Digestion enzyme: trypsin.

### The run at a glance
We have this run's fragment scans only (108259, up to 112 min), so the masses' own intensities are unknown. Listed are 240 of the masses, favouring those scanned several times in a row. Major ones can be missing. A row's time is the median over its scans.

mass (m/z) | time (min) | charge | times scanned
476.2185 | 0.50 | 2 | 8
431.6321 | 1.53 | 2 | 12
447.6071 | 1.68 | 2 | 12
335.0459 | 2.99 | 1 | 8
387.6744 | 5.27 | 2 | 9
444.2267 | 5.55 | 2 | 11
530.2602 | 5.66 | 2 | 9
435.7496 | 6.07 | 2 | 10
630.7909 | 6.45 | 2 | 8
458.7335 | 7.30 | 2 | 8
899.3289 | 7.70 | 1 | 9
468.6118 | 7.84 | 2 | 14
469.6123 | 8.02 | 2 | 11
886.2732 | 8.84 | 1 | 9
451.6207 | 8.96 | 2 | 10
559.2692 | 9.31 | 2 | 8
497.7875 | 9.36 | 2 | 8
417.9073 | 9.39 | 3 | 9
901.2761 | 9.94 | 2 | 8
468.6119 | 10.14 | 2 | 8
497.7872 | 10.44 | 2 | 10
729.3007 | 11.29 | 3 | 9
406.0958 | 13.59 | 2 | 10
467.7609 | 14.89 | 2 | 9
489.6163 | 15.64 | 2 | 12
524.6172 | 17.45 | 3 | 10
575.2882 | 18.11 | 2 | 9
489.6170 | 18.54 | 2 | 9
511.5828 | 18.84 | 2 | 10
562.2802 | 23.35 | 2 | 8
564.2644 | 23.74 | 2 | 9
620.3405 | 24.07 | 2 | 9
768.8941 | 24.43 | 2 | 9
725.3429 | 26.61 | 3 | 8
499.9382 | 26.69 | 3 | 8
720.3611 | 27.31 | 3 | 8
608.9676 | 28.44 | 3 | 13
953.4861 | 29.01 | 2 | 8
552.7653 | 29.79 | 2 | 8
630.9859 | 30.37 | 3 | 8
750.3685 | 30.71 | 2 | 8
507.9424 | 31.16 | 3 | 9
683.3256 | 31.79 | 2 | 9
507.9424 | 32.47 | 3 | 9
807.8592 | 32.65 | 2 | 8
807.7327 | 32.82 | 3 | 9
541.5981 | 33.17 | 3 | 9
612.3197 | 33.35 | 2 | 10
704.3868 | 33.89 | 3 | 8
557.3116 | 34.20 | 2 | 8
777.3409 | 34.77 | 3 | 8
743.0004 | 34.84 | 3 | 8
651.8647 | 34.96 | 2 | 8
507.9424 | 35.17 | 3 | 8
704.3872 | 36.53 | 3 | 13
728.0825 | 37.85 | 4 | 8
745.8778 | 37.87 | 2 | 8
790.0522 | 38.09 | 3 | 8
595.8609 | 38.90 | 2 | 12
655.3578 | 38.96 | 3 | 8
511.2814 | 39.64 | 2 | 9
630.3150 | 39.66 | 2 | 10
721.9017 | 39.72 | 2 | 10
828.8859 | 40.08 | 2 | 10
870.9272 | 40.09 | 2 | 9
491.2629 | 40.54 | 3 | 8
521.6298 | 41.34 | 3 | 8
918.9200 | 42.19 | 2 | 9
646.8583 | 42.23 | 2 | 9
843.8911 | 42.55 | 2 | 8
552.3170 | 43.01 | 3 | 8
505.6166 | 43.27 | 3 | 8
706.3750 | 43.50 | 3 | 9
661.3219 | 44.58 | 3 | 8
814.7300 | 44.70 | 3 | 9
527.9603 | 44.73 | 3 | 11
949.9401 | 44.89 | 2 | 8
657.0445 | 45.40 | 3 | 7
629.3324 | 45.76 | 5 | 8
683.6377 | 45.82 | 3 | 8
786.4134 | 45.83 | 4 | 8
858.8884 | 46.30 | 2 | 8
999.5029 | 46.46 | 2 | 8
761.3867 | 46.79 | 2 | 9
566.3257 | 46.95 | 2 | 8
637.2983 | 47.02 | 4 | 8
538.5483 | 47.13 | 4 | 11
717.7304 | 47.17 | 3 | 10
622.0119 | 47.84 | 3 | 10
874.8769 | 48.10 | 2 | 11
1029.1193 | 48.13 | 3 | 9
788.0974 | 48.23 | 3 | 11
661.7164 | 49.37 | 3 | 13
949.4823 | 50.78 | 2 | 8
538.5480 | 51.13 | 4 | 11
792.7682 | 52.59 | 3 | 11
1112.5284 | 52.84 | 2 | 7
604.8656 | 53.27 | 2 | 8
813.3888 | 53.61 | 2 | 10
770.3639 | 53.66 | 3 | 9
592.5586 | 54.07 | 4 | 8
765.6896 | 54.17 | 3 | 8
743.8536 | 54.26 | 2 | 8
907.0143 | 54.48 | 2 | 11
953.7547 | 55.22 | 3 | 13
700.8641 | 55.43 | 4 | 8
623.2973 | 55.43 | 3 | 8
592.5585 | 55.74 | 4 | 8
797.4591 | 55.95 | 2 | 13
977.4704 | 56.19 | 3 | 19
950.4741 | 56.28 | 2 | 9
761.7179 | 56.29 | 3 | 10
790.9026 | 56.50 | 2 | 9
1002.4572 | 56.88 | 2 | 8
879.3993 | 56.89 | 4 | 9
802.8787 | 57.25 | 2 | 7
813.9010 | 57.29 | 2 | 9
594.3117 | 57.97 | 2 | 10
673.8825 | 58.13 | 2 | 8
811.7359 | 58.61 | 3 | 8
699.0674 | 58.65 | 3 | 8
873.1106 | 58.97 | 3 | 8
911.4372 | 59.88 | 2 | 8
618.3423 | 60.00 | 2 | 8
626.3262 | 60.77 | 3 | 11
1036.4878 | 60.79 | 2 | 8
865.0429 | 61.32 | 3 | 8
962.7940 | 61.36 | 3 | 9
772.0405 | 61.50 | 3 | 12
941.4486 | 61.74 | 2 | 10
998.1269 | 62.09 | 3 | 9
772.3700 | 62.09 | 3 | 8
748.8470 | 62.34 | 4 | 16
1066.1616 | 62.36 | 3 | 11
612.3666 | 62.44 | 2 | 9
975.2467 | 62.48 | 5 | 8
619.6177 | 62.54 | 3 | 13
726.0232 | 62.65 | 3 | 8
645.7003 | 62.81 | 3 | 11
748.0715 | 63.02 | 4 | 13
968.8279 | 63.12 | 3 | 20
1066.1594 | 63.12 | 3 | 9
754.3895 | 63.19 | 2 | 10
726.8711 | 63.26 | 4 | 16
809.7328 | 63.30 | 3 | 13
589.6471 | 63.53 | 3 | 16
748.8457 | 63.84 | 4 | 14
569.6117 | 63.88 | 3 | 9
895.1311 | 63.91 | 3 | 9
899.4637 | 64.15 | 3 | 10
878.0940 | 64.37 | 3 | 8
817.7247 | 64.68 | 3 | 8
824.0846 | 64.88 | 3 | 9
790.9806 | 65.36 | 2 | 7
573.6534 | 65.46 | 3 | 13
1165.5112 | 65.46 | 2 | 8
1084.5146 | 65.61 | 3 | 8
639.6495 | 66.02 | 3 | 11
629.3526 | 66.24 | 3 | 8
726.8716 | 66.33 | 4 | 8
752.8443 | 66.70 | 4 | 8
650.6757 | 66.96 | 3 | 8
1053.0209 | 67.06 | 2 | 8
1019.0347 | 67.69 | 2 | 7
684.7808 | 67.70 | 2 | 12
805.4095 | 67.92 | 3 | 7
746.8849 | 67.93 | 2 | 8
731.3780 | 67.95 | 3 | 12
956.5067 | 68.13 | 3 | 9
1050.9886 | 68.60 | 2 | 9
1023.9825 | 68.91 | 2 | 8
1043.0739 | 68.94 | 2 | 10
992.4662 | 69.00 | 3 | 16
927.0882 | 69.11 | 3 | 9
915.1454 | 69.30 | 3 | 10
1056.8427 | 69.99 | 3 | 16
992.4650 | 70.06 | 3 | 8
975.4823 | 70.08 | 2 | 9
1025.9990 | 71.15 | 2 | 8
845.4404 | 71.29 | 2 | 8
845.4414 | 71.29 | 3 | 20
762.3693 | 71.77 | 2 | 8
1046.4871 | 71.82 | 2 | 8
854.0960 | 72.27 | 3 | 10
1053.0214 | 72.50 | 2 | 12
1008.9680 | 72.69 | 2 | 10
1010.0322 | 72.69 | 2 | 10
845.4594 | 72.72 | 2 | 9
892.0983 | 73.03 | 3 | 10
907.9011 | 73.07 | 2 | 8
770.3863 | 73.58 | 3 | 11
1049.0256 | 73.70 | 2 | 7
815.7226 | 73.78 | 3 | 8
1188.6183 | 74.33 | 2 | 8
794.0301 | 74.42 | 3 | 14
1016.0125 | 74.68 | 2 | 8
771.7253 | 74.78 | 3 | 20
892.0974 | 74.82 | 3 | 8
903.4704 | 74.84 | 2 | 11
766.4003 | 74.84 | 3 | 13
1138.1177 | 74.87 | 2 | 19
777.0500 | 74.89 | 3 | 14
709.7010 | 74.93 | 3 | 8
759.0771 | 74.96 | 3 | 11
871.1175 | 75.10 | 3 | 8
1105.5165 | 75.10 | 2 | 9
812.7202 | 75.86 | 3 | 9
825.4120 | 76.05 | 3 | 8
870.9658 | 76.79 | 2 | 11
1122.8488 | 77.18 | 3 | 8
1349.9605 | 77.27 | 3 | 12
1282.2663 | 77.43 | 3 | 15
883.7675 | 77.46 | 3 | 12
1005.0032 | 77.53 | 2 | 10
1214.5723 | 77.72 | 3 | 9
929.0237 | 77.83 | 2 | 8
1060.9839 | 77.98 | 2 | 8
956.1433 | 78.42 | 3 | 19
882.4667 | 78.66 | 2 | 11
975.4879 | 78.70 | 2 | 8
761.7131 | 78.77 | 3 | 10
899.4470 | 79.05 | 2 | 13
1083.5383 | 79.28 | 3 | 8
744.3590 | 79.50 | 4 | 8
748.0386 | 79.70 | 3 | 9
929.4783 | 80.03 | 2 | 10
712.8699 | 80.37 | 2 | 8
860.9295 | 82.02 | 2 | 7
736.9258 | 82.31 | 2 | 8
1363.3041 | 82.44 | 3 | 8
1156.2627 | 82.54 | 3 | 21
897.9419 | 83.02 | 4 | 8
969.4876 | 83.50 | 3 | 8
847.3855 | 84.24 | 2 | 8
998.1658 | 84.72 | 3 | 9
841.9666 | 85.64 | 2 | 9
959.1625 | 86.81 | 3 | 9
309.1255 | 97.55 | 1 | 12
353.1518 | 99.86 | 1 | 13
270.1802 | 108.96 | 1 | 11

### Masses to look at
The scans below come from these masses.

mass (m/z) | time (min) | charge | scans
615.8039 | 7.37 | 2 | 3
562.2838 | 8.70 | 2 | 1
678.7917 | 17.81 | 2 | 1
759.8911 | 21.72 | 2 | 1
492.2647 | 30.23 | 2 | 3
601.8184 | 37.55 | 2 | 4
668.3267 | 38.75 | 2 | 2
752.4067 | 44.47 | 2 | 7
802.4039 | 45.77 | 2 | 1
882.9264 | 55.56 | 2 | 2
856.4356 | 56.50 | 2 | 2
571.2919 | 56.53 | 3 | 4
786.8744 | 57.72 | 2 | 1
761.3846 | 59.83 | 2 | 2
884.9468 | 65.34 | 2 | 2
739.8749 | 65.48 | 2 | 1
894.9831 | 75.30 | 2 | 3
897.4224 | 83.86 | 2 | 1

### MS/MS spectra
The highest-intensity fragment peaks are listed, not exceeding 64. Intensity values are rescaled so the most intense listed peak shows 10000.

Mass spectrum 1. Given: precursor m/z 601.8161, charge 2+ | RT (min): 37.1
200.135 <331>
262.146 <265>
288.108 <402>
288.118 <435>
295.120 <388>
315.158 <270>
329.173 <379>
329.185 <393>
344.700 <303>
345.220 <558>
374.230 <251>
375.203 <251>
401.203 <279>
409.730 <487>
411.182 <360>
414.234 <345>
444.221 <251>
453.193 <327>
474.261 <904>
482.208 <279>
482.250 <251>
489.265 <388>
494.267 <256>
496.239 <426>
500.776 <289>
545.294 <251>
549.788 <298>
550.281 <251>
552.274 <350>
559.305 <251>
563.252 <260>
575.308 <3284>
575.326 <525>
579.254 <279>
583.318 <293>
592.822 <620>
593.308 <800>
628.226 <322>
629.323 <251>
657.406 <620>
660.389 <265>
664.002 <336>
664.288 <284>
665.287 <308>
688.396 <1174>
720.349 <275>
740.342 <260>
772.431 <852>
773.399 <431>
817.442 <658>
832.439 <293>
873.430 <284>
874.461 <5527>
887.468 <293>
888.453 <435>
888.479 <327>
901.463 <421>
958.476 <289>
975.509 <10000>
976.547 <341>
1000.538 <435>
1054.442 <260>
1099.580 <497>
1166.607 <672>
Best candidate: NITGELTEAVR [0.99]
Marked peaks: 288.118 (int(TGE)), 329.185 (b3), 344.700 (y6++), 345.220 (y3), 401.203 (int(ITGE)), 474.261 (y4), 575.308 (y5), 592.822 (p-H2O++), 593.308 (p-NH3++), 688.396 (y6), 817.442 (y7), 874.461 (y8), 958.476 (y9-NH3), 975.509 (y9)

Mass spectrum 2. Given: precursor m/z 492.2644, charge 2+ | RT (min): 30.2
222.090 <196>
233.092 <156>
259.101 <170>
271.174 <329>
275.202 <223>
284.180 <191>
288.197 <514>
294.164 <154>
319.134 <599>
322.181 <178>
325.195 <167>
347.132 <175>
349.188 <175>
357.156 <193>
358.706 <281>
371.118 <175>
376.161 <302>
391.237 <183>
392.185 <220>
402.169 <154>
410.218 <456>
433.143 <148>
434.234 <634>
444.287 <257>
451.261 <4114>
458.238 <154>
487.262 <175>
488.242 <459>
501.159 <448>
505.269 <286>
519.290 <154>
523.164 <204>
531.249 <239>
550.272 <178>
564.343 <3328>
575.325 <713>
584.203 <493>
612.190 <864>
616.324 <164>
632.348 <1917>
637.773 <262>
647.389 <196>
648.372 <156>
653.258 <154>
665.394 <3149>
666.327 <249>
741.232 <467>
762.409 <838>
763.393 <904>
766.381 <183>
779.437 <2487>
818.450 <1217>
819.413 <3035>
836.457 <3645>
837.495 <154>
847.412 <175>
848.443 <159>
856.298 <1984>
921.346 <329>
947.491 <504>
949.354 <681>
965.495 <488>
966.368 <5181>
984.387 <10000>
Best candidate: FGNTIYLR [0.99]
Marked peaks: 271.174 (y2-NH3), 288.197 (y2), 319.134 (b3), 402.169 (b4-H2O), 410.218 (y7-NH3++), 434.234 (y3-NH3), 451.261 (y3), 564.343 (y4), 647.389 (y5-H2O), 648.372 (y5-NH3), 665.394 (y5), 762.409 (y6-NH3), 779.437 (y6), 818.450 (y7-H2O), 819.413 (y7-NH3), 836.457 (y7)

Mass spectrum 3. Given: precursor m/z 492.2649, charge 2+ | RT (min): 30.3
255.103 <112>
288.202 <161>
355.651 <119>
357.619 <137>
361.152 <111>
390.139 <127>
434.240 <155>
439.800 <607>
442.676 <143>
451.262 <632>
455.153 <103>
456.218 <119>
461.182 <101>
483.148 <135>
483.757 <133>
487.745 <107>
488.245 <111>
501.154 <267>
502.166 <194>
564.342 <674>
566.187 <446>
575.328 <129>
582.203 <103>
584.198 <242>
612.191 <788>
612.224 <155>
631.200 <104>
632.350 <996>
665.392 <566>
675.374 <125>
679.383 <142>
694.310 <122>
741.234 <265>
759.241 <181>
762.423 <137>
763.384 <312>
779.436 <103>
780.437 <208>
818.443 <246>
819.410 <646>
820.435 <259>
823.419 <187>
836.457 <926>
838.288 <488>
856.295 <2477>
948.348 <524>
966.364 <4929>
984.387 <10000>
Same precursor as scan 2 and at about the same time. Recurring here: that scan's y2, y3, y4, y5, y6 and y7.
Best candidate: FGNTIYLR [0.90]
Marked peaks: 288.202 (y2), 434.240 (y3-NH3), 451.262 (y3), 483.757 (p-NH3++), 564.342 (y4), 665.392 (y5), 779.436 (y6), 818.443 (y7-H2O), 836.457 (y7)

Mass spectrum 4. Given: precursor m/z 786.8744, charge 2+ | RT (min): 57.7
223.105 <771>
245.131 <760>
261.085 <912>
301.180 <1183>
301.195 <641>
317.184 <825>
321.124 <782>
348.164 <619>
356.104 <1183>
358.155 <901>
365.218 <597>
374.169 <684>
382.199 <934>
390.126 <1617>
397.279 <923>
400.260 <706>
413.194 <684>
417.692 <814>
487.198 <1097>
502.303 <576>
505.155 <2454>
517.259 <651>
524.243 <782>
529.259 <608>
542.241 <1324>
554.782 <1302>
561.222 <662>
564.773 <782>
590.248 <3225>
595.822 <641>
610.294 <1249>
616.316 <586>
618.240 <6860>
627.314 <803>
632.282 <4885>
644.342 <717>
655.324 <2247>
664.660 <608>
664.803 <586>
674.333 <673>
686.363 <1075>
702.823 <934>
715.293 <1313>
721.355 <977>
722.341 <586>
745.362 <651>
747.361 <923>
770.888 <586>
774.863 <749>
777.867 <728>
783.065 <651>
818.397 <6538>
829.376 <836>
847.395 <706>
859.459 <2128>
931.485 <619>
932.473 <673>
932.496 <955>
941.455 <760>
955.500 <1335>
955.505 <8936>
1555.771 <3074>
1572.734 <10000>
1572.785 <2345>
Best candidate: MEEDLPLLDTDPGK [0.99]
Marked peaks: 261.085 (b2), 301.180 (y3), 390.126 (b3), 487.198 (int(EEDL)), 505.155 (b4), 517.259 (y5), 590.248 (a5), 618.240 (b5), 632.282 (y6), 655.324 (int(PLLDTD)), 715.293 (b6), 721.355 (y13++), 745.362 (y7), 777.867 (p-H2O++), 941.455 (b8), 955.505 (y9), 1572.734 (p)

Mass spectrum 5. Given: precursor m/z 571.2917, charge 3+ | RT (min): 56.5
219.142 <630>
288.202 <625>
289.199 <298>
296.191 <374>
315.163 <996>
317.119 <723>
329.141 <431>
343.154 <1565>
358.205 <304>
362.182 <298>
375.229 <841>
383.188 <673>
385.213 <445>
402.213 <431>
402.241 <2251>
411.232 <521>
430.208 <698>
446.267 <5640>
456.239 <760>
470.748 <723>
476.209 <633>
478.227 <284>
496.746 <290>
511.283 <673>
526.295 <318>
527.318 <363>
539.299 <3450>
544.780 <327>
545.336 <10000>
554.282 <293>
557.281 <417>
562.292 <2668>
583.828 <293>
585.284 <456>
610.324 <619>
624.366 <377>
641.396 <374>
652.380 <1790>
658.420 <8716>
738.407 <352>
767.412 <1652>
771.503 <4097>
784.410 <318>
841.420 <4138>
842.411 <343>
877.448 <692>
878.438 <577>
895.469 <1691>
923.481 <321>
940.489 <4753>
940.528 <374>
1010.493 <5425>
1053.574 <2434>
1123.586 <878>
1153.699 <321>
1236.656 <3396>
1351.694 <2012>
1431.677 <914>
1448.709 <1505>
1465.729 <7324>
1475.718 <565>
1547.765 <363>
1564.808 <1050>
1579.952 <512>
Best candidate: FVNDLLDQDIHNLR [0.99]
Marked peaks: 288.202 (y2), 329.141 (int(VND)), 385.213 (y3-NH3), 402.241 (y3), 456.239 (int(NDLL)), 476.209 (b4), 496.746 (y8-H2O++), 539.299 (y4), 562.292 (y9++), 610.324 (y10-NH3++), 652.380 (y5), 767.412 (y6), 877.448 (y7-H2O), 878.438 (y7-NH3), 895.469 (y7), 1010.493 (y8), 1123.586 (y9), 1236.656 (y10), 1351.694 (y11), 1448.709 (y12-NH3), 1465.729 (y12), 1547.765 (y13-NH3), 1564.808 (y13)
Likely also present: MANLKPDAVIIVATVR [z=3] - 430.208 (b4), 446.267 (y4), 545.336 (y5), 658.420 (y6), 771.503 (y7), 841.420 (b8), 940.489 (b9), 1053.574 (b10)

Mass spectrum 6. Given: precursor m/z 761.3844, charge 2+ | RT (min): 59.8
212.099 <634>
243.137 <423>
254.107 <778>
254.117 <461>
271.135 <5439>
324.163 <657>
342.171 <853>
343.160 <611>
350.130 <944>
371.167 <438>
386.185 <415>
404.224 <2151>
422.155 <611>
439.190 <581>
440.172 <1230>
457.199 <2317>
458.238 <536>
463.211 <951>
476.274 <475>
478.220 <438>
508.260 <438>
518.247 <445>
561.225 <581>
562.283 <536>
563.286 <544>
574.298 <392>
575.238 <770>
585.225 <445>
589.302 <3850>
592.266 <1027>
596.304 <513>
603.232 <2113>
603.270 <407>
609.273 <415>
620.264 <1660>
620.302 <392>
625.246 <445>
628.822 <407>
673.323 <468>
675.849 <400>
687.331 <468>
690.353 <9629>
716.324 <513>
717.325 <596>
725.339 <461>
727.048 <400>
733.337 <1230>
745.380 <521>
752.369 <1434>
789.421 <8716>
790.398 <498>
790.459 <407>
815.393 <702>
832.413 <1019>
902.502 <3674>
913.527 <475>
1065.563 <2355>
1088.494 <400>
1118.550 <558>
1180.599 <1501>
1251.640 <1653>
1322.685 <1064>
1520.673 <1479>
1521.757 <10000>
Best candidate: NGVADYIVTGQWAK [0.99]
Marked peaks: 254.117 (b3-NH3), 271.135 (b3), 324.163 (b4-H2O), 342.171 (b4), 343.160 (int(GVAD)), 350.130 (int(ADY)), 404.224 (y3), 439.190 (b5-H2O), 440.172 (b5-NH3), 457.199 (b5), 463.211 (int(ADYI)), 589.302 (y5), 592.266 (a6), 603.232 (b6-NH3), 620.264 (b6), 673.323 (y6-NH3), 675.849 (y12++), 690.353 (y6), 716.324 (b7-NH3), 733.337 (b7), 752.369 (p-H2O++), 789.421 (y7), 815.393 (b8-NH3), 832.413 (b8), 902.502 (y8), 1065.563 (y9), 1118.550 (b11), 1180.599 (y10), 1251.640 (y11), 1521.757 (p)

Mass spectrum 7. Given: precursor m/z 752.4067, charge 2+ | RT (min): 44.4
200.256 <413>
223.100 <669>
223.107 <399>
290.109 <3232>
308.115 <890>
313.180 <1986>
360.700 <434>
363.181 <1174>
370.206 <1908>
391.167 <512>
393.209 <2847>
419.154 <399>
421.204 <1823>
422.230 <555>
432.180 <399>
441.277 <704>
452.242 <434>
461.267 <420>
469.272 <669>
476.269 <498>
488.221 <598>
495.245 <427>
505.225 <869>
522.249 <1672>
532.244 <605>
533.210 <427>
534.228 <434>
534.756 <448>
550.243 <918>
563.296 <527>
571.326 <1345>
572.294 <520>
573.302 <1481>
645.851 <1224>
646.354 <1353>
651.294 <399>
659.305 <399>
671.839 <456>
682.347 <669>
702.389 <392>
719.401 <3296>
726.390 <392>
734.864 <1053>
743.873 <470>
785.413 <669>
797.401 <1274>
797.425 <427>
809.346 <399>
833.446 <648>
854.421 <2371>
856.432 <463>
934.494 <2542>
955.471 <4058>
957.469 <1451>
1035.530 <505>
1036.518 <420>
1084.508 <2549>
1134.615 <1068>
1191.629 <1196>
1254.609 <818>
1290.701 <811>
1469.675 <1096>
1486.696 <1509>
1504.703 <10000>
Best candidate: NVVGVTTNPSIFQK [0.99]
Marked peaks: 313.180 (b3), 370.206 (b4), 422.230 (y3), 441.277 (a5), 452.242 (b5-NH3), 469.272 (b5), 573.302 (int(PSIFQ)), 645.851 (y12++), 646.354 (y12++ isotope), 702.389 (y6-NH3), 719.401 (y6), 785.413 (b8), 833.446 (y7), 934.494 (y8), 1035.530 (y9), 1134.615 (y10), 1191.629 (y11), 1290.701 (y12)

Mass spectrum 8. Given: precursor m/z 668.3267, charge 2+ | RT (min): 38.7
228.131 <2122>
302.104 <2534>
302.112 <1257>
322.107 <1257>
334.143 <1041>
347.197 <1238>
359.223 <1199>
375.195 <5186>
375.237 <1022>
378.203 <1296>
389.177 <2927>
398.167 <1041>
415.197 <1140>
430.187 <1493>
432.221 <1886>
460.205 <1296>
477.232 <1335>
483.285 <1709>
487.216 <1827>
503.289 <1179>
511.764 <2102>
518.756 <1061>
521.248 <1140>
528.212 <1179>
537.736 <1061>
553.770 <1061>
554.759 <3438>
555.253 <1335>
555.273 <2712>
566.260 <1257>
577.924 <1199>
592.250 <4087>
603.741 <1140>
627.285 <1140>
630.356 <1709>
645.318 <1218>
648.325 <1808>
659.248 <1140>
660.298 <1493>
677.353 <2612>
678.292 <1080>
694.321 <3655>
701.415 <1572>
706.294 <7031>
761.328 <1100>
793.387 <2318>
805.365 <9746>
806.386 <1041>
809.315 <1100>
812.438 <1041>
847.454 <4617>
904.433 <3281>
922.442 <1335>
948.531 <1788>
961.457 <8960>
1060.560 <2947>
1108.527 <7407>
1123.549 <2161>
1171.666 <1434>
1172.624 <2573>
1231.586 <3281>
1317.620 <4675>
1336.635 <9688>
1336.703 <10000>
Best candidate: NLFGVVNDTNDK [0.99]
Marked peaks: 228.131 (b2), 375.195 (b3), 415.197 (b4-NH3), 432.221 (b4), 460.205 (y4-NH3), 477.232 (y4), 554.759 (y10++), 592.250 (y5), 630.356 (b6), 706.294 (y6), 805.365 (y7), 904.433 (y8), 961.457 (y9), 1108.527 (y10)

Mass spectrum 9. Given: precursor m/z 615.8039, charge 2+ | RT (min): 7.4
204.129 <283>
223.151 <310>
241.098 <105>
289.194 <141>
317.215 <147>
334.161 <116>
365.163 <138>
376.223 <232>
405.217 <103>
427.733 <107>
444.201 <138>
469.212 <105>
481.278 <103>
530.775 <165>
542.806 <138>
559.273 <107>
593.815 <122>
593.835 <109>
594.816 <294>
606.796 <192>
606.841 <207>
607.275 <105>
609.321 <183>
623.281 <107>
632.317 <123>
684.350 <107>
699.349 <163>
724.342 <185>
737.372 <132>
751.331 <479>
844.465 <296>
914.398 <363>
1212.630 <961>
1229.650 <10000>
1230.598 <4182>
Best candidate: HIENQEYLGK [0.90]
Marked peaks: 204.129 (y2), 223.151 (a2), 317.215 (y3), 606.796 (p-H2O++), 609.321 (y5), 737.372 (y6), 751.331 (b6), 914.398 (b7), 1230.598 (p)

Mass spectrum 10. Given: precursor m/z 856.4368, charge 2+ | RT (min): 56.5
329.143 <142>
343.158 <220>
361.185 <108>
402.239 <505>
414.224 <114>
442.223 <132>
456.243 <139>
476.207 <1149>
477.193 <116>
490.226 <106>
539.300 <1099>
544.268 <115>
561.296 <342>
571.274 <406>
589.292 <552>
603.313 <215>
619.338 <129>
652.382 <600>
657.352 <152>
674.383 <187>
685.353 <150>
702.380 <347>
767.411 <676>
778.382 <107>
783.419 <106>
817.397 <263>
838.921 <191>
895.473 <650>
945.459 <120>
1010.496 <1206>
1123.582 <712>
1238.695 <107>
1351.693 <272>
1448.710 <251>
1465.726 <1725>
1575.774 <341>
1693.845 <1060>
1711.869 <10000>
Same neutral mass as scan 5, at another charge and at about the same time. Shared peaks include that scan's y4, y5, y6, y7, y8, y9, y11 and y12.
Best candidate: FVNDLLDQDIHNLR [0.99]
Marked peaks: 329.143 (int(VND)), 343.158 (int(NDL)), 361.185 (b3), 402.239 (y3), 442.223 (int(VNDL)), 456.243 (int(NDLL)), 476.207 (b4), 539.300 (y4), 561.296 (a5), 571.274 (b5-H2O), 589.292 (b5), 652.382 (y5), 674.383 (a6), 685.353 (b6-NH3), 702.380 (b6), 767.411 (y6), 817.397 (b7), 895.473 (y7), 945.459 (b8), 1010.496 (y8), 1123.582 (y9), 1351.693 (y11), 1448.710 (y12-NH3), 1465.726 (y12), 1711.869 (p)

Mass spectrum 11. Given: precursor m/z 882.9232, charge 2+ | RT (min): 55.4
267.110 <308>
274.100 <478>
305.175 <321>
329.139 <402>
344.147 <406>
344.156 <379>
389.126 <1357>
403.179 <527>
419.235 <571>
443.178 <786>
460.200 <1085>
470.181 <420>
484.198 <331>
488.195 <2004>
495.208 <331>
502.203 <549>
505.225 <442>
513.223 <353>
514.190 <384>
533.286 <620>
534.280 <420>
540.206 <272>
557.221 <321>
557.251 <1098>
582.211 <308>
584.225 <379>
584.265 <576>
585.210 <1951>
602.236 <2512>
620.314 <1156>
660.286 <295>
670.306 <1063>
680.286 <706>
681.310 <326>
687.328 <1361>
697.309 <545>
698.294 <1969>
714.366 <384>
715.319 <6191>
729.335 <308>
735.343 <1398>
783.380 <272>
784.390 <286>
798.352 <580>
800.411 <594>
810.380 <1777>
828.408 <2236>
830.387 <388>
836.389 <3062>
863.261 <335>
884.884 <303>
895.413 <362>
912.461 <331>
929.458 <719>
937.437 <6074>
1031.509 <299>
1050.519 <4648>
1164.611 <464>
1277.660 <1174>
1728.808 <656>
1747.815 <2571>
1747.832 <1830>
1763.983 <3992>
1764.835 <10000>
Best candidate: GTDDVNILTTDSNIMR [0.99]
Marked peaks: 274.100 (b3), 389.126 (b4), 419.235 (y3), 460.200 (a5), 470.181 (b5-H2O), 488.195 (b5), 533.286 (y4), 584.225 (b6-H2O), 585.210 (b6-NH3), 602.236 (b6), 620.314 (y5), 687.328 (a7), 697.309 (b7-H2O), 698.294 (b7-NH3), 715.319 (b7), 735.343 (y6), 800.411 (a8), 810.380 (b8-H2O), 828.408 (b8), 836.389 (y7), 929.458 (b9), 937.437 (y8), 1050.519 (y9), 1277.660 (y11), 1764.835 (p)

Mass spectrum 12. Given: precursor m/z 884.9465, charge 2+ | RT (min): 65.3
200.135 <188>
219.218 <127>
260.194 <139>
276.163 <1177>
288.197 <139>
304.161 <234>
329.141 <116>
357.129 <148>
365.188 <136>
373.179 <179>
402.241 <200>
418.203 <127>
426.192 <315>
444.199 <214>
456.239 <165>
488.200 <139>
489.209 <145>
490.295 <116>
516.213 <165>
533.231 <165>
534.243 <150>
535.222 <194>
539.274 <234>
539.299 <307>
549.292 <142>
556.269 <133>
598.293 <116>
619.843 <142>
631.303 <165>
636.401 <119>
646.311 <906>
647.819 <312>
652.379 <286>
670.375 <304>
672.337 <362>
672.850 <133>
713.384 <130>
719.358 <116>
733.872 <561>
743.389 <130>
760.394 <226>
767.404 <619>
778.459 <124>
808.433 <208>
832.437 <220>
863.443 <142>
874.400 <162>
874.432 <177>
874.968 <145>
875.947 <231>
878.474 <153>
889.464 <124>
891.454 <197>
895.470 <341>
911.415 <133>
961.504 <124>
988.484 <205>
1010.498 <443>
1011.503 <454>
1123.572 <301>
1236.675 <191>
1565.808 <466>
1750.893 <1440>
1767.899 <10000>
Against scan 10, this peptide measures about 57.02 Da heavier. The peaks in common include scan 10's y3, y4, y5, y6, y7, y8 and y9. Shifted by that mass: scan 10's b3 to 418.203, b4 to 533.231, b5 to 646.311, b7 to 874.432.
Best candidate: [+57.0215]-FVNDLLDQDIHNLR [0.70]
Marked peaks: 276.163 (a2), 288.197 (y2), 304.161 (b2), 402.241 (y3), 418.203 (b3), 516.213 (b4-NH3), 533.231 (b4), 539.299 (y4), 646.311 (b5), 652.379 (y5), 767.404 (y6), 874.432 (b7), 875.947 (p-H2O++), 895.470 (y7), 1010.498 (y8), 1011.503 (y8 isotope), 1123.572 (y9), 1236.675 (y10)

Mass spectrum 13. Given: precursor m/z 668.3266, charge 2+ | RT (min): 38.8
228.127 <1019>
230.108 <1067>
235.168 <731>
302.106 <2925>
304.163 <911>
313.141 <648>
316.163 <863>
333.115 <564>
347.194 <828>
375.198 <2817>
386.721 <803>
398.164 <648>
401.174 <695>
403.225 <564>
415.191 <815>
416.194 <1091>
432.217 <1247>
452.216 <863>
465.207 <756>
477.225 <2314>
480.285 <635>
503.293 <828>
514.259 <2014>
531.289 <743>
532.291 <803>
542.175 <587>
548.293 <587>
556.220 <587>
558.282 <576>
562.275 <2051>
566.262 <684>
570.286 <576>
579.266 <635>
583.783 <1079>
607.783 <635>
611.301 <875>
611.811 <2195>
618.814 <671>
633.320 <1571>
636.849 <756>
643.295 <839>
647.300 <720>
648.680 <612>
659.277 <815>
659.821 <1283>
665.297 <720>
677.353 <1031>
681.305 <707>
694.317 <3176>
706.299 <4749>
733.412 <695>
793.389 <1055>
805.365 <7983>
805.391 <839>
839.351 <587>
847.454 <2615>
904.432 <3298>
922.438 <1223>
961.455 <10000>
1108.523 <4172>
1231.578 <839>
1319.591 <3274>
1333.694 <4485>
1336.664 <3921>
Same precursor as scan 8 and at about the same time. Recurring here: scan 8's b3, b4, y4, y6, y7, y8, y9 and y10.
Best candidate: NLFGVVNDTNDK [0.99]
Marked peaks: 304.163 (int(FGV)), 375.198 (b3), 415.191 (b4-NH3), 432.217 (b4), 477.225 (y4), 503.293 (a5), 514.259 (b5-NH3), 531.289 (b5), 611.301 (y11++), 659.821 (p-NH3++), 706.299 (y6), 805.365 (y7), 904.432 (y8), 961.455 (y9), 1108.523 (y10)

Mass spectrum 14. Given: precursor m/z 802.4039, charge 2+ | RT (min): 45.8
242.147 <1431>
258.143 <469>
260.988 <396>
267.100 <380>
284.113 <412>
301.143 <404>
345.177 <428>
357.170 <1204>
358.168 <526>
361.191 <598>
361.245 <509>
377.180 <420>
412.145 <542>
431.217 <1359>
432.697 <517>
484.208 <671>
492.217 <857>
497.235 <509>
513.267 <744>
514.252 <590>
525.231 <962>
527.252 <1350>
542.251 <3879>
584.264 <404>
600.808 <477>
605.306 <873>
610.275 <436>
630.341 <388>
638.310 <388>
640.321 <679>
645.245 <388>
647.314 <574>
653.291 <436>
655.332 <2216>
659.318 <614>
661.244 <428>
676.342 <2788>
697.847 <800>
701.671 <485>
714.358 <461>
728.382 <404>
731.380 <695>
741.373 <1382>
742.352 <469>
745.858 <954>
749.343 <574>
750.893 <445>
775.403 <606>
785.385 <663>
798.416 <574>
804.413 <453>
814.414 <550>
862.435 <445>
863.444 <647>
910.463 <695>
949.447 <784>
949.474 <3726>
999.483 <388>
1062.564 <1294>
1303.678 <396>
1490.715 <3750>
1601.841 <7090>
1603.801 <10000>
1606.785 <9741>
Best candidate: IQN[+0.9840]GQISSVALMDAR [0.98]
Marked peaks: 242.147 (b2), 258.143 (int(SVA)), 357.170 (b3), 492.217 (y4), 542.251 (b5), 605.306 (y5), 638.310 (b6-NH3), 655.332 (b6), 676.342 (y6), 745.858 (y14++), 775.403 (y7), 862.435 (y8), 949.474 (y9), 1490.715 (y14), 1603.801 (p)

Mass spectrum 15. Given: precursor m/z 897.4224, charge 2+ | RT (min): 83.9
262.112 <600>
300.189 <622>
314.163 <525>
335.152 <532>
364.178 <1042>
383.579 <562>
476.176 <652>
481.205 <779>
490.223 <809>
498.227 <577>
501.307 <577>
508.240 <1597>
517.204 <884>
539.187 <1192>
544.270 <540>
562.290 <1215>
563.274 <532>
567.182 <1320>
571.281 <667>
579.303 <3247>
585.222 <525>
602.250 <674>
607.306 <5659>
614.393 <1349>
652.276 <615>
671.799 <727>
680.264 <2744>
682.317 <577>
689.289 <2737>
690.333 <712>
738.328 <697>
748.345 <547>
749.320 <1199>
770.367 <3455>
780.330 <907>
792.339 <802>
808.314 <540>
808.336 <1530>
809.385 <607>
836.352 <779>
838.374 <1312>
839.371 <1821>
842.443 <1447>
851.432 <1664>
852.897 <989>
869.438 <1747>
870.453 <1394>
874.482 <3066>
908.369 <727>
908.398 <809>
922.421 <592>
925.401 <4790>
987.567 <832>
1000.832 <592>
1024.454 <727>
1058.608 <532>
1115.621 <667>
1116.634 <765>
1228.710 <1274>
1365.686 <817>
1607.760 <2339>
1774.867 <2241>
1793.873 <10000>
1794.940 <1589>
Best candidate: SYLSGVYVSPDGAFNFA [0.90]
Marked peaks: 481.205 (y4-NH3), 490.223 (b5-H2O), 498.227 (y4), 508.240 (b5), 602.250 (int(PDGAFN)), 607.306 (b6), 770.367 (b7), 838.374 (y8), 851.432 (b8-H2O), 869.438 (b8), 908.369 (y9-NH3), 925.401 (y9), 1024.454 (y10)

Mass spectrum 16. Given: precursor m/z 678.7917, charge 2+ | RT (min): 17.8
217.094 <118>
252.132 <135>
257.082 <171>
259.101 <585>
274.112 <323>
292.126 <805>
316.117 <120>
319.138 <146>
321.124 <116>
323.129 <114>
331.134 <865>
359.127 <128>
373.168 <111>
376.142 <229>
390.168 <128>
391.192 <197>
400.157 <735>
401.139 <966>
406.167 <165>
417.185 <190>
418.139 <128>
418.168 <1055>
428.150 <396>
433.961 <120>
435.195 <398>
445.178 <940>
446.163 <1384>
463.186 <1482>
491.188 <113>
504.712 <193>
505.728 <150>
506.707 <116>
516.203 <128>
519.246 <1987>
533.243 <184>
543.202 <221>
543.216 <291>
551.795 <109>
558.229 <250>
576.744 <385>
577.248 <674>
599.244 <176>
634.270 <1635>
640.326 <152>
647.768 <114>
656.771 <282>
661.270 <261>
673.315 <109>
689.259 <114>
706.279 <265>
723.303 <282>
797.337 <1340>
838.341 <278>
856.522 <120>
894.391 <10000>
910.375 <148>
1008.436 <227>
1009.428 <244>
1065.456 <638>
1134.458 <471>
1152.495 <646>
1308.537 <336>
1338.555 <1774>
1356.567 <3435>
Best candidate: GFSGNPYDAGTDR [0.99]
Marked peaks: 259.101 (int(SGN)), 274.112 (b3-H2O), 292.126 (b3), 331.134 (b4-H2O), 390.168 (y7-H2O++), 391.192 (y3), 406.167 (int(FSGN)), 435.195 (a5), 445.178 (b5-H2O), 446.163 (b5-NH3), 463.186 (b5), 504.712 (y9++), 519.246 (y5), 533.243 (y10++), 543.216 (b6-NH3), 576.744 (y11++), 634.270 (y6), 706.279 (b7-NH3), 723.303 (b7), 797.337 (y7), 838.341 (b8), 894.391 (y8), 1008.436 (y9), 1065.456 (y10), 1134.458 (y11-H2O), 1152.495 (y11), 1356.567 (p)

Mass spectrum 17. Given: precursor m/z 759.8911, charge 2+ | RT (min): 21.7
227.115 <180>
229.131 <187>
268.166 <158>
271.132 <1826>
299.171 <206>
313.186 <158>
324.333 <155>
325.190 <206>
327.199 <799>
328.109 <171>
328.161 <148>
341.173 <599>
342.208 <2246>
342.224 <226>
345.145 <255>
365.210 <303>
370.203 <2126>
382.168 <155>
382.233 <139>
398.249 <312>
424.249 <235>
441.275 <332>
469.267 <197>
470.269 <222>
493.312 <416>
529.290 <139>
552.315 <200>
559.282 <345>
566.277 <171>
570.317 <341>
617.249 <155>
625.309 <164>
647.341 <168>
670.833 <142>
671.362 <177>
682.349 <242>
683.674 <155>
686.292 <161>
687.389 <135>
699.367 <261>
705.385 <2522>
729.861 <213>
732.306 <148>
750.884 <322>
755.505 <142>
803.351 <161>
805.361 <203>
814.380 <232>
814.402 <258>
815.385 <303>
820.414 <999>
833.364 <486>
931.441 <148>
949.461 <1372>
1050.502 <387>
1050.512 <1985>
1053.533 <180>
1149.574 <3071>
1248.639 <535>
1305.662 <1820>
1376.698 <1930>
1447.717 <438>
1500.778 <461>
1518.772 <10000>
Best candidate: AAAGVVTEDPDKFAK [0.99]
Marked peaks: 299.171 (int(AAGV)), 327.199 (int(AGVV)), 365.210 (y3), 370.203 (b5), 469.267 (b6), 493.312 (y4), 552.315 (b7-H2O), 559.282 (int(PDKFA)), 566.277 (y10-H2O++), 570.317 (b7), 687.389 (y6-H2O), 699.367 (b8), 705.385 (y6), 750.884 (p-H2O++), 814.402 (b9), 820.414 (y7), 931.441 (y8-H2O), 949.461 (y8), 1050.512 (y9), 1149.574 (y10), 1248.639 (y11), 1305.662 (y12), 1376.698 (y13), 1447.717 (y14), 1518.772 (p)

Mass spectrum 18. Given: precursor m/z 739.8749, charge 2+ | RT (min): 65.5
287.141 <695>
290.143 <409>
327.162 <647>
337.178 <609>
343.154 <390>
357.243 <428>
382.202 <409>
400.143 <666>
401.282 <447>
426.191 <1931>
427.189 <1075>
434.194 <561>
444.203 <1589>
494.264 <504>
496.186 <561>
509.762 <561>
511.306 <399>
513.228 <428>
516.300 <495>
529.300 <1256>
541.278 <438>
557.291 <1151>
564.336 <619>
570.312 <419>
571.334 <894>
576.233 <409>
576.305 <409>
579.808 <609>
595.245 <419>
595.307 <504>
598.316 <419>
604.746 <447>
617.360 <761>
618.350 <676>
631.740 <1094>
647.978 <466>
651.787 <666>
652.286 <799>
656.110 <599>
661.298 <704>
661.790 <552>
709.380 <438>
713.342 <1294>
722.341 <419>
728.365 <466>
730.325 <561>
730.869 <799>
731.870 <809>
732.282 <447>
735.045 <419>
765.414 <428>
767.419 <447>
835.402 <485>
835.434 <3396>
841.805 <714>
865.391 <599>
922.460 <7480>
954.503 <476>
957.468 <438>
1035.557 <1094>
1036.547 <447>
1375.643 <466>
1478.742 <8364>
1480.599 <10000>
Best candidate: LGDGTLSSMTDILR [0.90]
Marked peaks: 401.282 (y3), 426.191 (b5-H2O), 444.203 (b5), 509.762 (y9-NH3++), 557.291 (b6), 617.360 (y5), 713.342 (b8-H2O), 730.869 (p-H2O++), 835.434 (y7), 922.460 (y8), 1035.557 (y9), 1478.742 (p)

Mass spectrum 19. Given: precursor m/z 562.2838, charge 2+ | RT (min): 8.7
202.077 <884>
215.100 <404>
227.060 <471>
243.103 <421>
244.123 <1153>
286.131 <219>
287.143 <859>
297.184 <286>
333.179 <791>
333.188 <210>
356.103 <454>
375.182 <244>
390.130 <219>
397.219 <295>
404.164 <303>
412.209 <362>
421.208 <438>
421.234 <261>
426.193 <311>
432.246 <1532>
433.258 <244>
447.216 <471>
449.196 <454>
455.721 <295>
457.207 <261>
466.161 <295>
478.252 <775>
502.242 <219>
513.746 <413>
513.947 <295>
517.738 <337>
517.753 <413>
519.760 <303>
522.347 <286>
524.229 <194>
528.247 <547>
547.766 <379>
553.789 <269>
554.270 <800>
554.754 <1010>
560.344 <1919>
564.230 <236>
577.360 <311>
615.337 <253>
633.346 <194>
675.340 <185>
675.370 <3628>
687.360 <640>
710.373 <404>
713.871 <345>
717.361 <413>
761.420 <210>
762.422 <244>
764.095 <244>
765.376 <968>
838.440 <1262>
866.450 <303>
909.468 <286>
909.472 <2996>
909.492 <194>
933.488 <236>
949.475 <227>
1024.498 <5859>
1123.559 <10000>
Best candidate: VDAYDKVTGR [0.99]
Marked peaks: 215.100 (b2), 333.188 (y3), 421.208 (a4), 432.246 (y4), 449.196 (b4), 560.344 (y5), 564.230 (b5), 675.370 (y6), 838.440 (y7), 909.472 (y8), 949.475 (b9), 1024.498 (y9), 1123.559 (p)

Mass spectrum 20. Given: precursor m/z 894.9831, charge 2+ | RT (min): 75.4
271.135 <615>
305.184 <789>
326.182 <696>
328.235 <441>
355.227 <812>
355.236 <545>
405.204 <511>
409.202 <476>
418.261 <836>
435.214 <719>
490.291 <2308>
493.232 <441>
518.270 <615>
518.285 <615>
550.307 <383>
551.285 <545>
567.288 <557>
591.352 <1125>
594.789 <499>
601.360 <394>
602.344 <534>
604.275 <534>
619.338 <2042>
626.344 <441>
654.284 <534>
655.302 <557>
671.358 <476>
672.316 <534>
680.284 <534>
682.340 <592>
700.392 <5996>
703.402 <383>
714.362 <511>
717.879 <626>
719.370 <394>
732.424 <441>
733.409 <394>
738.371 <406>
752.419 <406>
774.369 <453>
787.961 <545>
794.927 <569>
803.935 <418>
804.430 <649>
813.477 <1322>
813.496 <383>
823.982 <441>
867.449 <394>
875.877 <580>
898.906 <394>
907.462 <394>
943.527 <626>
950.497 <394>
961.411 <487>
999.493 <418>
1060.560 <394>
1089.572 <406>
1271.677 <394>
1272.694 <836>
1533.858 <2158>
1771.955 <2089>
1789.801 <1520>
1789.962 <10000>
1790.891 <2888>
Best candidate: IALGYTLDEIPNAITGK [0.99]
Marked peaks: 305.184 (y3), 355.236 (b4), 418.261 (y4), 518.285 (b5), 619.338 (b6), 700.392 (y7), 717.879 (y13++), 732.424 (b7), 813.477 (y8), 1089.572 (b10), 1271.677 (y12)

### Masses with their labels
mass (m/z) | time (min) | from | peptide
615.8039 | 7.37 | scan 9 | HIENQEYLGK
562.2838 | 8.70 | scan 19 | VDAYDKVTGR
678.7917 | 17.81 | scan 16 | GFSGNPYDAGTDR
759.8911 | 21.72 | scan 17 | AAAGVVTEDPDKFAK
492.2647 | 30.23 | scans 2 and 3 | FGNTIYLR
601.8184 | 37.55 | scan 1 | NITGELTEAVR
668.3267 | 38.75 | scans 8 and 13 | NLFGVVNDTNDK
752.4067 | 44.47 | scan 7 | NVVGVTTNPSIFQK
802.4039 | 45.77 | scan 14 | IQN[+0.9840]GQISSVALMDAR
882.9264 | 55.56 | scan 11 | GTDDVNILTTDSNIMR
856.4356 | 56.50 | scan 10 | FVNDLLDQDIHNLR
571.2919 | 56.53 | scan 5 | FVNDLLDQDIHNLR
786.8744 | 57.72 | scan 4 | MEEDLPLLDTDPGK
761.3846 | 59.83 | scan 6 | NGVADYIVTGQWAK
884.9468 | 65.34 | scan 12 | [+57.0215]-FVNDLLDQDIHNLR (uncertain)
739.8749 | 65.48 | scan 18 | LGDGTLSSMTDILR
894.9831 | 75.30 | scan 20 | IALGYTLDEIPNAITGK
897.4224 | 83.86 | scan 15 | SYLSGVYVSPDGAFNFA